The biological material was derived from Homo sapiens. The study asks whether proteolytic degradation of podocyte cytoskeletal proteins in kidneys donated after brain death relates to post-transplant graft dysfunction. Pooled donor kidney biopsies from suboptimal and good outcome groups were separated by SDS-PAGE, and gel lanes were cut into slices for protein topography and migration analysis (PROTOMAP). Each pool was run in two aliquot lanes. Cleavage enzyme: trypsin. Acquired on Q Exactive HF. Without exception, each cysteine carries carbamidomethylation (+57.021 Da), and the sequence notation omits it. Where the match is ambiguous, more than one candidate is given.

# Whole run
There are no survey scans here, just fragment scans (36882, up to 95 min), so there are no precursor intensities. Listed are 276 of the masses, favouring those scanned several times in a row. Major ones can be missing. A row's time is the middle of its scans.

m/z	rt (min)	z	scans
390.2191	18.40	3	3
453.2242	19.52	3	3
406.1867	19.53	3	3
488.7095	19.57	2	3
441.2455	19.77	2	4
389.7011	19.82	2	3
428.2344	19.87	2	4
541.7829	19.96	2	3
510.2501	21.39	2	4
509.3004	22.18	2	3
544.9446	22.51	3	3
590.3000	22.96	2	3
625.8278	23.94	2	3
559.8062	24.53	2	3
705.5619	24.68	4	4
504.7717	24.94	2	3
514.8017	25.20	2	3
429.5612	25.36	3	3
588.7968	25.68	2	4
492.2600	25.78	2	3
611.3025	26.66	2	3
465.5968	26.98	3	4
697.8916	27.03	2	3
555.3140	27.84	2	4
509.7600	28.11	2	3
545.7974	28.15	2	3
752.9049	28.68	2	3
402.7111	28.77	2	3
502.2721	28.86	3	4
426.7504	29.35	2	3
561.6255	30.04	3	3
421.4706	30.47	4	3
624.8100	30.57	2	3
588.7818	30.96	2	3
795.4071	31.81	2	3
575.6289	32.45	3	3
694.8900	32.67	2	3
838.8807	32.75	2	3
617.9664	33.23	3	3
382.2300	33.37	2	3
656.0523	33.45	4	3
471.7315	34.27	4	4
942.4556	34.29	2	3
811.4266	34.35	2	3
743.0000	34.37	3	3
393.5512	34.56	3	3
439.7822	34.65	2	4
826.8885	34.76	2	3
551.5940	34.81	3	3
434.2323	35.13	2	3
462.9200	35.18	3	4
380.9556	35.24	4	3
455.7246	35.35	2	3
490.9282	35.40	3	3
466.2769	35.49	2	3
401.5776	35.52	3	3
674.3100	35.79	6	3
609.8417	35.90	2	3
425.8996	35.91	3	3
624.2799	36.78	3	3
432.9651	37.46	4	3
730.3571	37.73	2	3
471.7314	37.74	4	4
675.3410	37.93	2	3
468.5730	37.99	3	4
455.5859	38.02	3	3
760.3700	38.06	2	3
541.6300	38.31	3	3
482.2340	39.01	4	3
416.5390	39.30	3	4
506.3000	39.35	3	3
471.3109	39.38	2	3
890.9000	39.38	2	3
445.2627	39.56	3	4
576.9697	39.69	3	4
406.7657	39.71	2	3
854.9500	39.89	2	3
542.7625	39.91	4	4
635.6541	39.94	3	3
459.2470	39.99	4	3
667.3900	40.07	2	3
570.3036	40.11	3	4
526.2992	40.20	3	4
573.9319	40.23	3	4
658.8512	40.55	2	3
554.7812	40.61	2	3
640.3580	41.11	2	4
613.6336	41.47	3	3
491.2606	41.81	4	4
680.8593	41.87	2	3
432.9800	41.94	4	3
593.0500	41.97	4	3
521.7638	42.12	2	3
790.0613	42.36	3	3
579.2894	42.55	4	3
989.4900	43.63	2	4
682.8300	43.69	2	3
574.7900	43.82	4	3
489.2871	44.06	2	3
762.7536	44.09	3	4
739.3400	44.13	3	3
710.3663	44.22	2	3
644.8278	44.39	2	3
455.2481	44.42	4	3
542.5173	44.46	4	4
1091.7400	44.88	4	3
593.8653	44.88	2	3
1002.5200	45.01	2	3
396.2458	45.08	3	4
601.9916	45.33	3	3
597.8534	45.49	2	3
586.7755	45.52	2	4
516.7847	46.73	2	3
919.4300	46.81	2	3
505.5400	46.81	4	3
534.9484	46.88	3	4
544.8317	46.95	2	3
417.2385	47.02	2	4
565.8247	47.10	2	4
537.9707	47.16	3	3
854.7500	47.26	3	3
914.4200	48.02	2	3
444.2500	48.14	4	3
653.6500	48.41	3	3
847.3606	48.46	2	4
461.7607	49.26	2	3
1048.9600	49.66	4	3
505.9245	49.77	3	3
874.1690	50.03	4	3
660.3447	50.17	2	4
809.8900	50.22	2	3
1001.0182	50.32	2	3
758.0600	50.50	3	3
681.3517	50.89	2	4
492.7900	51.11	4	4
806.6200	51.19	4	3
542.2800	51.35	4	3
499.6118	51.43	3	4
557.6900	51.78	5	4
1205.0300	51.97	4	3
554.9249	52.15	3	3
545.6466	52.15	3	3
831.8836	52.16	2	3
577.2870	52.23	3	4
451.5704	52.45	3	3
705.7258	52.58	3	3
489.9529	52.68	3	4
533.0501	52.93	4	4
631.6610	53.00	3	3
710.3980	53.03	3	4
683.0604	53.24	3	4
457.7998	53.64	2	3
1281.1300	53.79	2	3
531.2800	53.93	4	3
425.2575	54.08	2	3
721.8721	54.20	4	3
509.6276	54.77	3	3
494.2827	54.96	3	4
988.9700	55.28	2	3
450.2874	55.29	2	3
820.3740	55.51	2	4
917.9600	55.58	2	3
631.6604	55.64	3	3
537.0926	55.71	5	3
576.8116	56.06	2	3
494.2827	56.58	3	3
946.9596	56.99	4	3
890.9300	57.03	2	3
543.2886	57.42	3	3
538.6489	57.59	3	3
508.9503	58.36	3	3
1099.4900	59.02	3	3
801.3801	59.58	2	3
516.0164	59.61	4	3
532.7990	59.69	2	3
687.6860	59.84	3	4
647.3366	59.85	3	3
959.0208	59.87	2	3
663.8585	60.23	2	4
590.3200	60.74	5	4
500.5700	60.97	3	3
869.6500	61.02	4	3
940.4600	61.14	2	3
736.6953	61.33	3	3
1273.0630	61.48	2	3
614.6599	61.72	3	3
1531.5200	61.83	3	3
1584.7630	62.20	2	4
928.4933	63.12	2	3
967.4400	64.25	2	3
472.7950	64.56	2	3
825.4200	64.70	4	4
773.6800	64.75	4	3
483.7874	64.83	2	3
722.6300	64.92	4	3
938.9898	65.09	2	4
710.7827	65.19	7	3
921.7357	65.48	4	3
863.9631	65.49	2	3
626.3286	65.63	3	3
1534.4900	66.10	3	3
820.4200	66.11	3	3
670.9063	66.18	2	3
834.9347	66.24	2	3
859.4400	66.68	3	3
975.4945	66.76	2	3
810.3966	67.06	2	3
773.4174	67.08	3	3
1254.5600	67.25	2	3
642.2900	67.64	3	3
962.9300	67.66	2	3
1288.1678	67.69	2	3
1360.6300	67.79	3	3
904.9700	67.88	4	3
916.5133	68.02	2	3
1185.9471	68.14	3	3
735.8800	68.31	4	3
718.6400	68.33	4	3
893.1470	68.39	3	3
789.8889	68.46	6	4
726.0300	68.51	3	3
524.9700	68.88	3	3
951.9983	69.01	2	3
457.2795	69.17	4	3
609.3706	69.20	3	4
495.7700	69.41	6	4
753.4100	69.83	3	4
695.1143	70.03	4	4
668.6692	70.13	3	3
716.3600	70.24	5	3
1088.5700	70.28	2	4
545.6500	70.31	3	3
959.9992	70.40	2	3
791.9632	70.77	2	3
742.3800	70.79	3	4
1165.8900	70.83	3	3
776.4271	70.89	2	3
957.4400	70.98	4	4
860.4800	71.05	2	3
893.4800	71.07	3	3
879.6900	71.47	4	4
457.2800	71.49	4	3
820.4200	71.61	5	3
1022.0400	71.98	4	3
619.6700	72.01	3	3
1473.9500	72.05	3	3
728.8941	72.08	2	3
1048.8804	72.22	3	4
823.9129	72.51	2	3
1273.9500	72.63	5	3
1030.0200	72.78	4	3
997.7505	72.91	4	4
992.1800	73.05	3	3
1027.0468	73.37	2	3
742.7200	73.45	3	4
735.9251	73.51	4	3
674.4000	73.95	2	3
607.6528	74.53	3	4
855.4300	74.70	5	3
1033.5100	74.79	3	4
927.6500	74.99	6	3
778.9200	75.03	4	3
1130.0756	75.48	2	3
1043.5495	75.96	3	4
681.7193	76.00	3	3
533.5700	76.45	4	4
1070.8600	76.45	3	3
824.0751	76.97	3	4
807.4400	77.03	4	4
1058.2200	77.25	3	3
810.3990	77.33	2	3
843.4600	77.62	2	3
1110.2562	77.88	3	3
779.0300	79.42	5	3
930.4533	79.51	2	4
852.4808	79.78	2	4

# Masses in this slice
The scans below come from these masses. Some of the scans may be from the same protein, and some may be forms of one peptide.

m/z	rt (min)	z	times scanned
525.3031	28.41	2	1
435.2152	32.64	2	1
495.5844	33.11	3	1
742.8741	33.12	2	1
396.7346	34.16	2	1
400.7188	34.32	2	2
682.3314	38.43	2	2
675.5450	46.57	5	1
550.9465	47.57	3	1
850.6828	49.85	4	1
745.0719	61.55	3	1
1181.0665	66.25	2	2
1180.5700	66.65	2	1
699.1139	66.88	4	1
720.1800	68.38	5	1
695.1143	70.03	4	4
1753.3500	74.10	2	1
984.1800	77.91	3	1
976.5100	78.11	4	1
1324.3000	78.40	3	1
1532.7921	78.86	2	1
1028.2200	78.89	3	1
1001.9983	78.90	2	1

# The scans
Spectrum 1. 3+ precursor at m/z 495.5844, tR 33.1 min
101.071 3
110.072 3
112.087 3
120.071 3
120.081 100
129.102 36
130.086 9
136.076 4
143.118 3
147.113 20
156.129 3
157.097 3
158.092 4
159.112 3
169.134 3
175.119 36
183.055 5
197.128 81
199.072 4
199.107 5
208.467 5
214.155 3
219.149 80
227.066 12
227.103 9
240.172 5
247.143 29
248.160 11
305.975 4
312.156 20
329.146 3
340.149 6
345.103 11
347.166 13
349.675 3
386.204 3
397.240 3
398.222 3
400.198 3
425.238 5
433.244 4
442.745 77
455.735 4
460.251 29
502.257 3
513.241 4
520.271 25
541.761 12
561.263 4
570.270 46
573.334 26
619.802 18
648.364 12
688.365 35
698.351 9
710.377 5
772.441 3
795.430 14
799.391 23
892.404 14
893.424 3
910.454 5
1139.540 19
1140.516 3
Leading candidate: VFVGGDDFKSGQTK (very high, 99%)
Protein: Inositol-3-phosphate synthase 1 (ISYNA1, Q9NPH2)
Annotated peaks:
m/z 147.113: y1
m/z 248.160: y2
m/z 433.244: y4
m/z 520.271: y5
m/z 648.364: y6
m/z 795.430: y7
m/z 398.222: y7 2+
m/z 910.454: y8
m/z 455.735: y8 2+
m/z 513.241: y9 2+
m/z 541.761: y10 2+
m/z 1139.540: y11
m/z 570.270: y11 2+
m/z 619.802: y12 2+
m/z 247.143: b2
m/z 460.251: b5
m/z 129.102: y1-H2O
m/z 130.086: y1-NH3
m/z 502.257: y5-H2O
m/z 893.424: y8-NH3
m/z 561.263: y11-H2O 2+
m/z 219.149: a2
m/z 157.097: int VG
m/z 329.146: int VGGD
m/z 345.103: int GGDD
m/z 101.071: Q immonium
m/z 120.081: F immonium

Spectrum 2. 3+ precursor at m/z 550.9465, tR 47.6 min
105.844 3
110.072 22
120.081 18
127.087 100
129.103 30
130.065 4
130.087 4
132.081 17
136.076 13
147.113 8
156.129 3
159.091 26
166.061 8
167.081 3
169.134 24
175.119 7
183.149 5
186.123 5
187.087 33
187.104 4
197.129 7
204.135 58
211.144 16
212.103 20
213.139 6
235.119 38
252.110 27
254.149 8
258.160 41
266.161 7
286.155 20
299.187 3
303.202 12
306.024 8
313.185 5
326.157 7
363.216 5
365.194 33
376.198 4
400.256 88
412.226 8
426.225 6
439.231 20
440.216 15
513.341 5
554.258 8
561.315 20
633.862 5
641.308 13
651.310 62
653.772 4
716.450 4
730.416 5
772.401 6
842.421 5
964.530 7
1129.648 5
Leading candidate: NHLPVPNLDPDTYR (very high, 99%)
Protein: Sulfite oxidase, mitochondrial (SUOX, P51687)
Annotated peaks:
m/z 175.119: y1
m/z 439.231: y3
m/z 554.258: y4
m/z 651.310: y5
m/z 326.157: y5 2+
m/z 440.216: y7 2+
m/z 252.110: b2
m/z 365.194: b3
m/z 561.315: b5
m/z 110.072: H immonium
m/z 136.076: Y immonium

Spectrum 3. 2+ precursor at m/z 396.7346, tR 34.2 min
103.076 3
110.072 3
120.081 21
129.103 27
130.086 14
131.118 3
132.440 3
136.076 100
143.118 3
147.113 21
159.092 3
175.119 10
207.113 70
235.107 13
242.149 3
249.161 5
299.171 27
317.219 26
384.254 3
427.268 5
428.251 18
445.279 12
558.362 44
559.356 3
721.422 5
Leading candidate: AYIQGLK (very high, 99%)
Protein: All-trans-retinol 13,14-reductase (RETSAT, Q6NUM9)
Annotated peaks:
m/z 147.113: y1
m/z 317.219: y3
m/z 445.279: y4
m/z 558.362: y5
m/z 721.422: y6
m/z 235.107: b2
m/z 129.103: y1-H2O
m/z 130.086: y1-NH3
m/z 427.268: y4-H2O
m/z 428.251: y4-NH3
m/z 207.113: a2
m/z 242.149: int IQ
m/z 299.171: int IQG
m/z 136.076: Y immonium

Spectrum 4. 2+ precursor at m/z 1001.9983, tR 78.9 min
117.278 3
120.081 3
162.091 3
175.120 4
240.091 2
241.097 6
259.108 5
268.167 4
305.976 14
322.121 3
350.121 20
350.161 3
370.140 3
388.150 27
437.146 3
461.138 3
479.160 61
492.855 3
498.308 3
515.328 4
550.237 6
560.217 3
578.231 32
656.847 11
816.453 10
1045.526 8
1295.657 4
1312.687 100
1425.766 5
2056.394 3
Leading candidate: (ac)-FCEVIPGLNDTAENLLR (high, 90%)
Protein: Inositol-3-phosphate synthase 1 (ISYNA1, Q9NPH2)
Annotated peaks:
m/z 175.120: y1
m/z 515.328: y4
m/z 816.453: y7
m/z 1045.526: y9
m/z 1312.687: y12
m/z 656.847: y12 2+
m/z 1425.766: y13
m/z 350.121: b2
m/z 479.160: b3
m/z 578.231: b4
m/z 498.308: y4-NH3
m/z 1295.657: y12-NH3
m/z 560.217: b4-H2O
m/z 162.091: a1
m/z 322.121: a2
m/z 550.237: a4
m/z 268.167: int IPG
m/z 120.081: F immonium

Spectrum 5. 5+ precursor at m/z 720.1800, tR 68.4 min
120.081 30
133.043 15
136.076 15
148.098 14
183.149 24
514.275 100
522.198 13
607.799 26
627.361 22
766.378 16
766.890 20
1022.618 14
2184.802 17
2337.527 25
Leading candidate: KGHELVNIYCPIVVSNAGLFNTYEHLLPGNAR via the M+1 peak (low, 50%)
Protein: All-trans-retinol 13,14-reductase (RETSAT, Q6NUM9), if the peptide is right
Annotated peaks:
m/z 514.275: y5
m/z 627.361: y6
m/z 766.378: y13 2+
m/z 607.799: b10 2+
m/z 120.081: F immonium
m/z 133.043: C(cam) immonium
m/z 136.076: Y immonium

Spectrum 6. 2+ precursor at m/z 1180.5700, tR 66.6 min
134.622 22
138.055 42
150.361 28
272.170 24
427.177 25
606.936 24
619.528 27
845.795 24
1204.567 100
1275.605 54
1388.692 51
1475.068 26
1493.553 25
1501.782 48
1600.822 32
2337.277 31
Leading candidate: AM(ox)DPEAEVLLAYEMNGQPLPR (high, 90%)
Protein: Sulfite oxidase, mitochondrial (SUOX, P51687)
Annotated peaks:
m/z 272.170: y2
m/z 1204.567: y10
m/z 1275.605: y11
m/z 1388.692: y12
m/z 1501.782: y13
m/z 1600.822: y14
m/z 427.177: int PEAE

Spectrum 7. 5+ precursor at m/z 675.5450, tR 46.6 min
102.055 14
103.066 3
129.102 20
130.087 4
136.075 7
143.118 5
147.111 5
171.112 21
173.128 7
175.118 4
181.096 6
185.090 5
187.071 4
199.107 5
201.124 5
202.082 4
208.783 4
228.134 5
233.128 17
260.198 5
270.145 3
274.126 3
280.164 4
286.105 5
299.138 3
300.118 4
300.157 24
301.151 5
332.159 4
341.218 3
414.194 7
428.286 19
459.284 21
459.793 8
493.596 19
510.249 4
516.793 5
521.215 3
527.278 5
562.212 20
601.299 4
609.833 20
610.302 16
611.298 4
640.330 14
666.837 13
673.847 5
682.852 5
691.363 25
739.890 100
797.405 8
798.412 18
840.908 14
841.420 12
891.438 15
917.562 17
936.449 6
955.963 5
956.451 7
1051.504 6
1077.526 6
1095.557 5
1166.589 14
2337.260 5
Leading candidate: IGELNPEDKVAPTVETSDPYADDPVRHPALK (very high, 99%)
Protein: Sulfite oxidase, mitochondrial (SUOX, P51687)
Annotated peaks:
m/z 147.111: y1
m/z 260.198: y2
m/z 428.286: y4
m/z 917.562: y8
m/z 459.284: y8 2+
m/z 516.793: y9 2+
m/z 609.833: y11 2+
m/z 691.363: y12 2+
m/z 739.890: y13 2+
m/z 493.596: y13 3+
m/z 797.405: y14 2+
m/z 840.908: y15 2+
m/z 891.438: y16 2+
m/z 955.963: y17 2+
m/z 171.112: b2
m/z 300.157: b3
m/z 527.278: b5
m/z 1095.557: b10
m/z 1166.589: b11
m/z 682.852: b13 2+
m/z 129.102: y1-H2O
m/z 130.087: y1-NH3
m/z 510.249: b5-NH3
m/z 673.847: b13-H2O 2+
m/z 143.118: a2
m/z 173.128: int TV-CO
m/z 181.096: int PT-H2O
m/z 187.071: int GE
m/z 199.107: int PT
m/z 201.124: int TV
m/z 228.134: int LN
m/z 270.145: int APT
m/z 300.118: int SDP
m/z 332.159: int PYA
m/z 414.194: int GELN
m/z 562.212: int PYADD
m/z 640.330: int PEDKVA
m/z 102.055: E immonium
m/z 136.075: Y immonium

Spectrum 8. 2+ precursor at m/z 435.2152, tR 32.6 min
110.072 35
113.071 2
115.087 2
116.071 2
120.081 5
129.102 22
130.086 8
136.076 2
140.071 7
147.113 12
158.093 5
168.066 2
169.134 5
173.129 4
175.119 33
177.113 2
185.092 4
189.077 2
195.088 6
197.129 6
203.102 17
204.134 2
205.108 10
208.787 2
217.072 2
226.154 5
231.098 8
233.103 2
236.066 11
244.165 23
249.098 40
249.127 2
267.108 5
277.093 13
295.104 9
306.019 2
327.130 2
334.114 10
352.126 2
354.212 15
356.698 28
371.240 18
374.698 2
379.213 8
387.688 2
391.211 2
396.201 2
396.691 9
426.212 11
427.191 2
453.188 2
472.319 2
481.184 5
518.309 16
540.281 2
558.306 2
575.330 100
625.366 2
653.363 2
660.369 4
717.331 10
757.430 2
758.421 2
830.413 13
Leading candidate: (ac)-DHGFPVR (high, 85%)
Protein: Sulfite oxidase, mitochondrial (SUOX, P51687)
Annotated peaks:
m/z 175.119: y1
m/z 371.240: y3
m/z 518.309: y4
m/z 575.330: y5
m/z 356.698: y6 2+
m/z 295.104: b2
m/z 352.126: b3
m/z 158.093: y1-NH3
m/z 354.212: y3-NH3
m/z 558.306: y5-NH3
m/z 277.093: b2-H2O
m/z 334.114: b3-H2O
m/z 481.184: b4-H2O
m/z 267.108: a2
m/z 426.212: p-H2O 2+
m/z 169.134: int PV-CO
m/z 195.088: int HG
m/z 197.129: int PV
m/z 110.072: H immonium
m/z 120.081: F immonium

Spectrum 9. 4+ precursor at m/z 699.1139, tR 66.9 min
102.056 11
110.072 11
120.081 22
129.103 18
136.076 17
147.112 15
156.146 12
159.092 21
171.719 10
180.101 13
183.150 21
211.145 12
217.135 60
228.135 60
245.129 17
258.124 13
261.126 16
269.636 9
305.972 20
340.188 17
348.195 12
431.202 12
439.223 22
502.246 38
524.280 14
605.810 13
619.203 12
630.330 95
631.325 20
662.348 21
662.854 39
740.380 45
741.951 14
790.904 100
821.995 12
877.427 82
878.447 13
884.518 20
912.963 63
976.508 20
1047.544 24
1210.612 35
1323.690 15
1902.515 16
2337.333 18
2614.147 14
Leading candidate: LM(ox)LAAGGPLEPFWALYAVHNQSHVR (high, 90%)
Protein: Sulfite oxidase, mitochondrial (SUOX, P51687)
Annotated peaks:
m/z 740.380: y6
m/z 877.427: y7
m/z 439.223: y7 2+
m/z 976.508: y8
m/z 1047.544: y9
m/z 524.280: y9 2+
m/z 1210.612: y10
m/z 605.810: y10 2+
m/z 1323.690: y11
m/z 662.348: y11 2+
m/z 790.904: y13 2+
m/z 912.963: y15 2+
m/z 261.126: b2
m/z 630.330: b7
m/z 183.150: int PL-CO
m/z 211.145: int PL
m/z 217.135: int PF-CO
m/z 245.129: int PF
m/z 258.124: int WA
m/z 340.188: int PLE
m/z 502.246: int PFWA
m/z 102.056: E immonium
m/z 110.072: H immonium
m/z 120.081: F immonium
m/z 136.076: Y immonium
m/z 159.092: W immonium

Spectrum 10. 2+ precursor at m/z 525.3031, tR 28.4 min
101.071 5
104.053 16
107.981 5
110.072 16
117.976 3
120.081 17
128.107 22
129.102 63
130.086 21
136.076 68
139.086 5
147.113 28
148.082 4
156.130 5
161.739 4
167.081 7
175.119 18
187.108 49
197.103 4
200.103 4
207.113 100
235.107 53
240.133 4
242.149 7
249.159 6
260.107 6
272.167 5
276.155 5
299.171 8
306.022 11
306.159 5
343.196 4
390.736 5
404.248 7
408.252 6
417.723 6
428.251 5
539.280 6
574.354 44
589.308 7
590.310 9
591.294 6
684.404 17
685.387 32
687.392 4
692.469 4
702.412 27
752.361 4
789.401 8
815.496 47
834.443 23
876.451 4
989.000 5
Against scan 3, the neutral mass is about 257.14 Da heavier. Recurring here: that scan's b2 and y1. Shifted by that mass: that scan's y3 to 574.354 (y5 here), y4 to 702.412 (y6 here), y5 to 815.496 (y7 here).
Leading candidate: AYIQGLKEK (very high, 99%)
Protein: All-trans-retinol 13,14-reductase (RETSAT, Q6NUM9)
Annotated peaks:
m/z 147.113: y1
m/z 276.155: y2
m/z 404.248: y3
m/z 574.354: y5
m/z 702.412: y6
m/z 815.496: y7
m/z 408.252: y7 2+
m/z 235.107: b2
m/z 129.102: y1-H2O
m/z 130.086: y1-NH3
m/z 684.404: y6-H2O
m/z 685.387: y6-NH3
m/z 343.196: y6-NH3 2+
m/z 207.113: a2
m/z 242.149: int IQ
m/z 299.171: int IQG
m/z 428.251: int GLKE
m/z 101.071: Q immonium
m/z 136.076: Y immonium

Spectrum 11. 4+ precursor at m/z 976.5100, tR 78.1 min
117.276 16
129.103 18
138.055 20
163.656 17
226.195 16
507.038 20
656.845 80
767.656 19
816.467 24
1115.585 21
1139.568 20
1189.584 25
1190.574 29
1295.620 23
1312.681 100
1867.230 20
Leading candidate: SSAGLDKVIVLWTANTERFCEVIPGLNDTAENLLR via the M+1 peak (low, 55%)
Protein: Inositol-3-phosphate synthase 1 (ISYNA1, Q9NPH2), if the peptide is right
Annotated peaks:
m/z 816.467: y7
m/z 1312.681: y12
m/z 656.845: y12 2+
m/z 1189.584: b21 2+

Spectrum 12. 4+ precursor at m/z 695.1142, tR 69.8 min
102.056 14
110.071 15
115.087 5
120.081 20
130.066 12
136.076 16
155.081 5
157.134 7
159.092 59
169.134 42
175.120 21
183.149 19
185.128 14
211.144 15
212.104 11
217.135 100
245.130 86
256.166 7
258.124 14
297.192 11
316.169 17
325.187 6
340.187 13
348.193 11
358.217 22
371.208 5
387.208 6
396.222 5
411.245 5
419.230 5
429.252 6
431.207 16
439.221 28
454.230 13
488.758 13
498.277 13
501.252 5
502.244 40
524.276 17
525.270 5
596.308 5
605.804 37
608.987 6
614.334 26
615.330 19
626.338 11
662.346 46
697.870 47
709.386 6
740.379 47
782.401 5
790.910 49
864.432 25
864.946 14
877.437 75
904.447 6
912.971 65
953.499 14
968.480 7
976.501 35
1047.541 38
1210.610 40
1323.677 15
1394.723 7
Relative to scan 9, the neutral mass is about 16.00 Da lighter. The peaks in common include scan 9's y9, y9 2+, y10, y10 2+, y11, y11 2+, y13 2+ and y15 2+. Moved by the same mass: scan 9's b2 to 245.130, b7 to 614.334.
Leading candidate: LMLAAGGPLEPFWALYAVHNQSHVR (very high, 99%)
Protein: Sulfite oxidase, mitochondrial (SUOX, P51687)
Annotated peaks:
m/z 175.120: y1
m/z 411.245: y3
m/z 498.277: y4
m/z 626.338: y5
m/z 740.379: y6
m/z 877.437: y7
m/z 439.221: y7 2+
m/z 976.501: y8
m/z 488.758: y8 2+
m/z 1047.541: y9
m/z 524.276: y9 2+
m/z 1210.610: y10
m/z 605.804: y10 2+
m/z 1323.677: y11
m/z 662.346: y11 2+
m/z 1394.723: y12
m/z 697.870: y12 2+
m/z 790.910: y13 2+
m/z 864.432: y14 2+
m/z 912.971: y15 2+
m/z 608.987: y15 3+
m/z 245.130: b2
m/z 358.217: b3
m/z 429.252: b4
m/z 614.334: b7
m/z 953.499: b10
m/z 782.401: y13-NH3 2+
m/z 904.447: y15-NH3 2+
m/z 968.480: y16-H2O 2+
m/z 217.135: a2
m/z 155.081: int GP
m/z 157.134: int LA-CO
m/z 183.149: int PL-CO
m/z 185.128: int LA
m/z 211.144: int PL
m/z 212.104: int GGP
m/z 256.166: int LAA
m/z 258.124: int WA
m/z 316.169: int MLA
m/z 325.187: int GGPL
m/z 340.187: int PLE
m/z 348.193: int ALY
m/z 371.208: int WAL
m/z 387.208: int MLAA
m/z 419.230: int ALYA
m/z 431.207: int PFW
m/z 502.244: int PFWA
m/z 615.330: int PFWAL
m/z 102.056: E immonium
m/z 110.071: H immonium
m/z 120.081: F immonium
m/z 136.076: Y immonium
m/z 159.092: W immonium

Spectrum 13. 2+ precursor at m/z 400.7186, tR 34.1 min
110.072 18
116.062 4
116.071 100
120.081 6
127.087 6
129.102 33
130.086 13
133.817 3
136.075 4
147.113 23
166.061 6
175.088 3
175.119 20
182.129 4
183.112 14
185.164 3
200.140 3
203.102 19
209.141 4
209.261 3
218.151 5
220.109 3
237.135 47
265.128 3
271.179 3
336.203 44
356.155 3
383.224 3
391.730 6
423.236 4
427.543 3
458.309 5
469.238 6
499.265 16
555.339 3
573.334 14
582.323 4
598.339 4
Leading candidate: VHVYVSP (high, 95%)
Protein: Sulfite oxidase, mitochondrial (SUOX, P51687)
Annotated peaks:
m/z 116.071: y1
m/z 203.102: y2
m/z 237.135: b2
m/z 336.203: b3
m/z 499.265: b4
m/z 598.339: b5
m/z 209.141: a2
m/z 110.072: H immonium
m/z 136.075: Y immonium

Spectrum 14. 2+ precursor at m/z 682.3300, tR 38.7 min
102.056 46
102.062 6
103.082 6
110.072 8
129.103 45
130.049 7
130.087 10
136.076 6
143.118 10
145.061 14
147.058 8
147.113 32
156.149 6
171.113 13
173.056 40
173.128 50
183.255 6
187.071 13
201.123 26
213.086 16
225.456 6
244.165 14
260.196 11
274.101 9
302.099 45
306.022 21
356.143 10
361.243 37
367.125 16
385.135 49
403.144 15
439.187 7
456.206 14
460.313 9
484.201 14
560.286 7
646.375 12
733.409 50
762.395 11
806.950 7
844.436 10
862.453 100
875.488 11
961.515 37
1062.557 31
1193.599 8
Leading candidate: DGETVESGEVTIK (very high, 99%)
Protein: Sulfite oxidase, mitochondrial (SUOX, P51687)
Annotated peaks:
m/z 147.113: y1
m/z 260.196: y2
m/z 361.243: y3
m/z 460.313: y4
m/z 646.375: y6
m/z 733.409: y7
m/z 862.453: y8
m/z 961.515: y9
m/z 1062.557: y10
m/z 173.056: b2
m/z 302.099: b3
m/z 403.144: b4
m/z 129.103: y1-H2O
m/z 130.087: y1-NH3
m/z 844.436: y8-H2O
m/z 385.135: b4-H2O
m/z 484.201: b5-H2O
m/z 145.061: a2
m/z 274.101: a3
m/z 173.128: int TV-CO
m/z 187.071: int GE
m/z 201.123: int TV
m/z 102.056: E immonium

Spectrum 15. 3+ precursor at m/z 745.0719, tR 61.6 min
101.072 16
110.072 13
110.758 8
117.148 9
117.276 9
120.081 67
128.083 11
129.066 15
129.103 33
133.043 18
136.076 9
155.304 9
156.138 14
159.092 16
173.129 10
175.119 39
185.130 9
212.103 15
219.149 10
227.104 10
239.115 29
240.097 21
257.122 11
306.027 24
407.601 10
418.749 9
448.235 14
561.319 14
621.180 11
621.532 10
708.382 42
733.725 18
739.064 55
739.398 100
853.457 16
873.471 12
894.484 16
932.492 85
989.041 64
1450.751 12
Leading candidate: QQLGTVRPGLGMTSVFICLR (high, 90%)
Protein: All-trans-retinol 13,14-reductase (RETSAT, Q6NUM9)
Annotated peaks:
m/z 175.119: y1
m/z 448.235: y3
m/z 561.319: y4
m/z 708.382: y5
m/z 894.484: y7
m/z 1450.751: y13
m/z 853.457: y15 2+
m/z 932.492: y17 2+
m/z 989.041: y18 2+
m/z 257.122: b2
m/z 239.115: b2-H2O
m/z 240.097: b2-NH3
m/z 101.072: a1
m/z 739.064: p-H2O 3+
m/z 739.398: p-NH3 3+
m/z 120.081: F immonium
m/z 133.043: C(cam) immonium

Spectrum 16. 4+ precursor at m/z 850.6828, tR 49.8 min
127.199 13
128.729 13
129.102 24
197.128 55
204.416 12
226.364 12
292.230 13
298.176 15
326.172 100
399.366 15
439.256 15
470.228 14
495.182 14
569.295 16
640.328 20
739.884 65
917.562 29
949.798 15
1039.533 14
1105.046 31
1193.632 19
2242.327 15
Leading candidate: (+26)-IGELNPEDKVAPTVETSDPYADDPVRHPALK (low, 40%)
Protein: Sulfite oxidase, mitochondrial (SUOX, P51687), if the peptide is right
Annotated peaks:
m/z 917.562: y8
m/z 739.884: y13 2+
m/z 949.798: y26 3+
m/z 197.128: b2
m/z 326.172: b3
m/z 439.256: b4
m/z 129.102: y1-H2O
m/z 298.176: a3
m/z 569.295: int PEDKV
m/z 640.328: int PEDKVA

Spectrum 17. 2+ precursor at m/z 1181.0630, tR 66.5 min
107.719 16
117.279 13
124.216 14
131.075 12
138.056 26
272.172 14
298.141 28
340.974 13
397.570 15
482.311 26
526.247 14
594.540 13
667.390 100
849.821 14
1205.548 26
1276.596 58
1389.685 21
Compared with scan 6, the neutral mass is about 0.99 Da heavier. The peaks in common include that scan's y2. Moved by the same mass: scan 6's y11 to 1276.596, y12 to 1389.685.
Leading candidate: AM(ox)DPEAEVLLAYEMN(deam)GQPLPR (high, 90%)
Protein: Sulfite oxidase, mitochondrial (SUOX, P51687)
Annotated peaks:
m/z 272.172: y2
m/z 482.311: y4
m/z 667.390: y6
m/z 1276.596: y11
m/z 1389.685: y12
m/z 298.141: int PEA

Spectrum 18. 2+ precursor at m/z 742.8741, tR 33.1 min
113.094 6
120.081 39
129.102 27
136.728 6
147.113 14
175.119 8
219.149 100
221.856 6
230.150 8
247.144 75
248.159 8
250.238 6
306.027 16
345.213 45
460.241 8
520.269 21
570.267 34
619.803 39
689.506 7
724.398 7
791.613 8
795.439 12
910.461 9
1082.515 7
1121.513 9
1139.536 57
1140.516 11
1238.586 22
Same neutral mass as scan 1, at another charge and at about the same time. The peaks in common include scan 1's y1, y2, y5, y7, y8, y11, y11 2+ and y12 2+.
Leading candidate: VFVGGDDFKSGQTK (very high, 99%)
Protein: Inositol-3-phosphate synthase 1 (ISYNA1, Q9NPH2)
Annotated peaks:
m/z 147.113: y1
m/z 248.159: y2
m/z 520.269: y5
m/z 795.439: y7
m/z 910.461: y8
m/z 1082.515: y10
m/z 1139.536: y11
m/z 570.267: y11 2+
m/z 1238.586: y12
m/z 619.803: y12 2+
m/z 247.144: b2
m/z 129.102: y1-H2O
m/z 230.150: y2-H2O
m/z 1121.513: y11-H2O
m/z 219.149: a2
m/z 120.081: F immonium

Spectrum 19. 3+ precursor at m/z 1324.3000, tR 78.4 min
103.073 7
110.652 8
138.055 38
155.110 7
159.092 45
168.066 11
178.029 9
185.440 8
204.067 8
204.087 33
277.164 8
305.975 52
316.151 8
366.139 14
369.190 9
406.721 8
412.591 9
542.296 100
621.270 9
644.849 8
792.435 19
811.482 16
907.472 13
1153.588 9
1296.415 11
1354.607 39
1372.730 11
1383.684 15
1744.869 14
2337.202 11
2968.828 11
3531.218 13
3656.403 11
Leading candidate: EEVSSHTSPETGIWVTLGSEVFDVTEFVDLHPGGPSK via the M+1 peak (low, 60%)
Protein: Sulfite oxidase, mitochondrial (SUOX, P51687), if the peptide is right
Annotated peaks:
m/z 542.296: y6
m/z 792.435: y8
m/z 907.472: y9
m/z 1153.588: y11
m/z 1383.684: y13
m/z 1744.869: y16
m/z 621.270: b12 2+
m/z 1354.607: b13
m/z 316.151: int EVS
m/z 159.092: W immonium

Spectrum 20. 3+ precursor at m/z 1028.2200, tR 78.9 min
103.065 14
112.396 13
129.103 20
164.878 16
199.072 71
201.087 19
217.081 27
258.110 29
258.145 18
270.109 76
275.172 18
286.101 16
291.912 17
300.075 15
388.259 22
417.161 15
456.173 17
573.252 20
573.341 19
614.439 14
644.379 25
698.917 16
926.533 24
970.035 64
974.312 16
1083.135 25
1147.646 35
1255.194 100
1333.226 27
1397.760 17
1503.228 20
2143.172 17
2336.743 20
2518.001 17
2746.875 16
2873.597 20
Leading candidate: DTAEGVSQELISAGLVDGRDLVIVAANLQK via the M+1 peak (high, 90%)
Protein: Serine/threonine-protein kinase OSR1 (OXSR1, O95747)
Annotated peaks:
m/z 275.172: y2
m/z 388.259: y3
m/z 573.341: y5
m/z 644.379: y6
m/z 698.917: y13 2+
m/z 926.533: y18 2+
m/z 970.035: y19 2+
m/z 1083.135: y21 2+
m/z 1147.646: y22 2+
m/z 1255.194: y24 2+
m/z 1333.226: y26 2+
m/z 1397.760: y27 2+
m/z 217.081: b2
m/z 417.161: b4
m/z 573.252: b6
m/z 129.103: y1-H2O
m/z 258.145: y2-NH3
m/z 199.072: b2-H2O
m/z 270.109: b3-H2O
m/z 456.173: b5-H2O
m/z 201.087: int AE
m/z 258.110: int QE

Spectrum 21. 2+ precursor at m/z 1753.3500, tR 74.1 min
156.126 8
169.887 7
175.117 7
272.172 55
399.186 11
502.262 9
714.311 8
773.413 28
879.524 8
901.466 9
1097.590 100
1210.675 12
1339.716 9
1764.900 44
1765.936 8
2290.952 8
Leading candidate: GFSPSVDWETVDFDSAPSIQELPVQSAITEPR via the M+1 peak (moderate, 75%); alternatively GFSPSVDWETVDFDSAPSIQ(deam)ELPVQSAITEPR (very low, 15%)
Either deamidation, or the instrument picked a heavier isotope.
Protein: Sulfite oxidase, mitochondrial (SUOX, P51687)
Annotated peaks for the first candidate:
m/z 175.117: y1
m/z 272.172: y2
m/z 502.262: y4
m/z 773.413: y7
m/z 901.466: y8
m/z 1097.590: y10
m/z 1210.675: y11
m/z 1339.716: y12
m/z 399.186: int PSVD
m/z 714.311: int PSVDWE

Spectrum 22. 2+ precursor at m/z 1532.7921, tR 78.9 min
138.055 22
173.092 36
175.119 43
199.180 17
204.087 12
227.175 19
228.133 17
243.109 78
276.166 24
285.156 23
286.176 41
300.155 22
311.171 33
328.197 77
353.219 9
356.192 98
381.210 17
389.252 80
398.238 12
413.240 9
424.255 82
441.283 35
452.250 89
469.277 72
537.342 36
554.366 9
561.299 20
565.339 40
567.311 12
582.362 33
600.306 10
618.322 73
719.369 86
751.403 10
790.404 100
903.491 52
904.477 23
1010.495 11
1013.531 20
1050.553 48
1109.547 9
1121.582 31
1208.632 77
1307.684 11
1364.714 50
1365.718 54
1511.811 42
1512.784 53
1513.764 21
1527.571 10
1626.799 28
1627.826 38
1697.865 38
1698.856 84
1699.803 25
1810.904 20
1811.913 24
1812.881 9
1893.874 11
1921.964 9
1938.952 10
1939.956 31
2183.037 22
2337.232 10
Leading candidate: AGNILLGEDGSVQIADFGVSAFLATGGDITR (high, 90%)
Protein: Serine/threonine-protein kinase OSR1 (OXSR1, O95747)
Annotated peaks:
m/z 175.119: y1
m/z 276.166: y2
m/z 389.252: y3
m/z 561.299: y5
m/z 618.322: y6
m/z 719.369: y7
m/z 790.404: y8
m/z 903.491: y9
m/z 1050.553: y10
m/z 1121.582: y11
m/z 1208.632: y12
m/z 1307.684: y13
m/z 1364.714: y14
m/z 1511.811: y15
m/z 1626.799: y16
m/z 1697.865: y17
m/z 1810.904: y18
m/z 243.109: b3
m/z 356.192: b4
m/z 469.277: b5
m/z 582.362: b6
m/z 600.306: y6-H2O
m/z 1921.964: y19-NH3
m/z 452.250: b5-NH3
m/z 565.339: b6-NH3
m/z 751.403: b8-NH3
m/z 1010.495: b11-NH3
m/z 1109.547: b12-NH3
m/z 328.197: a4
m/z 441.283: a5
m/z 554.366: a6
m/z 173.092: int AT
m/z 199.180: int IL-CO
m/z 227.175: int IL
m/z 228.133: int NI
m/z 285.156: int GNI
m/z 286.176: int LAT
m/z 300.155: int LGE
m/z 398.238: int GNIL
m/z 413.240: int LLGE
m/z 1365.718: y14 isotope
m/z 1811.913: y18 isotope

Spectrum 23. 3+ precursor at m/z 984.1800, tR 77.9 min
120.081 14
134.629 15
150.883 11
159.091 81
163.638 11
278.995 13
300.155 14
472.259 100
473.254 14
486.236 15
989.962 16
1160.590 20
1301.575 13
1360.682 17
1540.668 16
Leading candidate: ADIWSFGITAIELATGAAPYHKYPPMK via the M+2 peak (low, 60%)
Protein: Serine/threonine-protein kinase OSR1 (OXSR1, O95747), if the peptide is right
Annotated peaks:
m/z 472.259: y4
m/z 1160.590: y9
m/z 300.155: b3
m/z 486.236: b4
m/z 120.081: F immonium
m/z 159.091: W immonium

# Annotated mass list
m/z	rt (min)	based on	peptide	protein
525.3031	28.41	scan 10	AYIQGLKEK	RETSAT
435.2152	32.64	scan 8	(ac)-DHGFPVR	SUOX
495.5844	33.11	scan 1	VFVGGDDFKSGQTK	ISYNA1
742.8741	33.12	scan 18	VFVGGDDFKSGQTK	ISYNA1
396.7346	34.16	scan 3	AYIQGLK	RETSAT
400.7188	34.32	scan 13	VHVYVSP	SUOX
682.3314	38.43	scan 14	DGETVESGEVTIK	SUOX
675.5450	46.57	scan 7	IGELNPEDKVAPTVETSDPYADDPVRHPALK	SUOX
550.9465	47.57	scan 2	NHLPVPNLDPDTYR	SUOX
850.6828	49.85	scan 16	(+26)-IGELNPEDKVAPTVETSDPYADDPVRHPALK (only a guess)	SUOX, if the peptide is right
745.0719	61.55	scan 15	QQLGTVRPGLGMTSVFICLR	RETSAT
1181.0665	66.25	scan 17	AM(ox)DPEAEVLLAYEMN(deam)GQPLPR	SUOX
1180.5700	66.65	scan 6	AM(ox)DPEAEVLLAYEMNGQPLPR	SUOX
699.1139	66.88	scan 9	LM(ox)LAAGGPLEPFWALYAVHNQSHVR	SUOX
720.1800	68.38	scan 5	KGHELVNIYCPIVVSNAGLFNTYEHLLPGNAR via the M+1 peak (uncertain)	RETSAT, if the peptide is right
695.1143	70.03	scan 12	LMLAAGGPLEPFWALYAVHNQSHVR	SUOX
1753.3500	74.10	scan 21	GFSPSVDWETVDFDSAPSIQELPVQSAITEPR via the M+1 peak (uncertain)	SUOX
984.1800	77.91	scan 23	ADIWSFGITAIELATGAAPYHKYPPMK via the M+2 peak (uncertain)	OXSR1, if the peptide is right
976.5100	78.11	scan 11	SSAGLDKVIVLWTANTERFCEVIPGLNDTAENLLR via the M+1 peak (uncertain)	ISYNA1, if the peptide is right
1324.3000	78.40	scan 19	EEVSSHTSPETGIWVTLGSEVFDVTEFVDLHPGGPSK via the M+1 peak (uncertain)	SUOX, if the peptide is right
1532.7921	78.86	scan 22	AGNILLGEDGSVQIADFGVSAFLATGGDITR	OXSR1
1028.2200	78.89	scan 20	DTAEGVSQELISAGLVDGRDLVIVAANLQK via the M+1 peak	OXSR1
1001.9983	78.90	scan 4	(ac)-FCEVIPGLNDTAENLLR	ISYNA1

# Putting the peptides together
- Scans 1, 4 and 18: 2 peptides of Inositol-3-phosphate synthase 1 (ISYNA1, Q9NPH2). These scans cover residues 234-250 and 297-310 of its 558 residues. Scan 11 may belong here too.
- Scans 2, 6, 7, 8, 9, 12, 13, 14, 17 and 21: 8 peptides of Sulfite oxidase, mitochondrial (SUOX, P51687). These scans cover residues 125-149, 157-187, 218-231, 339-366, 402-446 and 539-545 of its 545 residues. Scans 16 and 19 may belong here too.
- Scans 3, 10 and 15: 3 peptides of All-trans-retinol 13,14-reductase (RETSAT, Q6NUM9). These scans cover residues 175-183 and 376-395 of its 610 residues. Scan 5 may belong here too.
- Scans 20 and 22: 2 peptides of Serine/threonine-protein kinase OSR1 (OXSR1, O95747). These scans cover residues 149-179 and 459-488 of its 527 residues. Scan 23 may belong here too.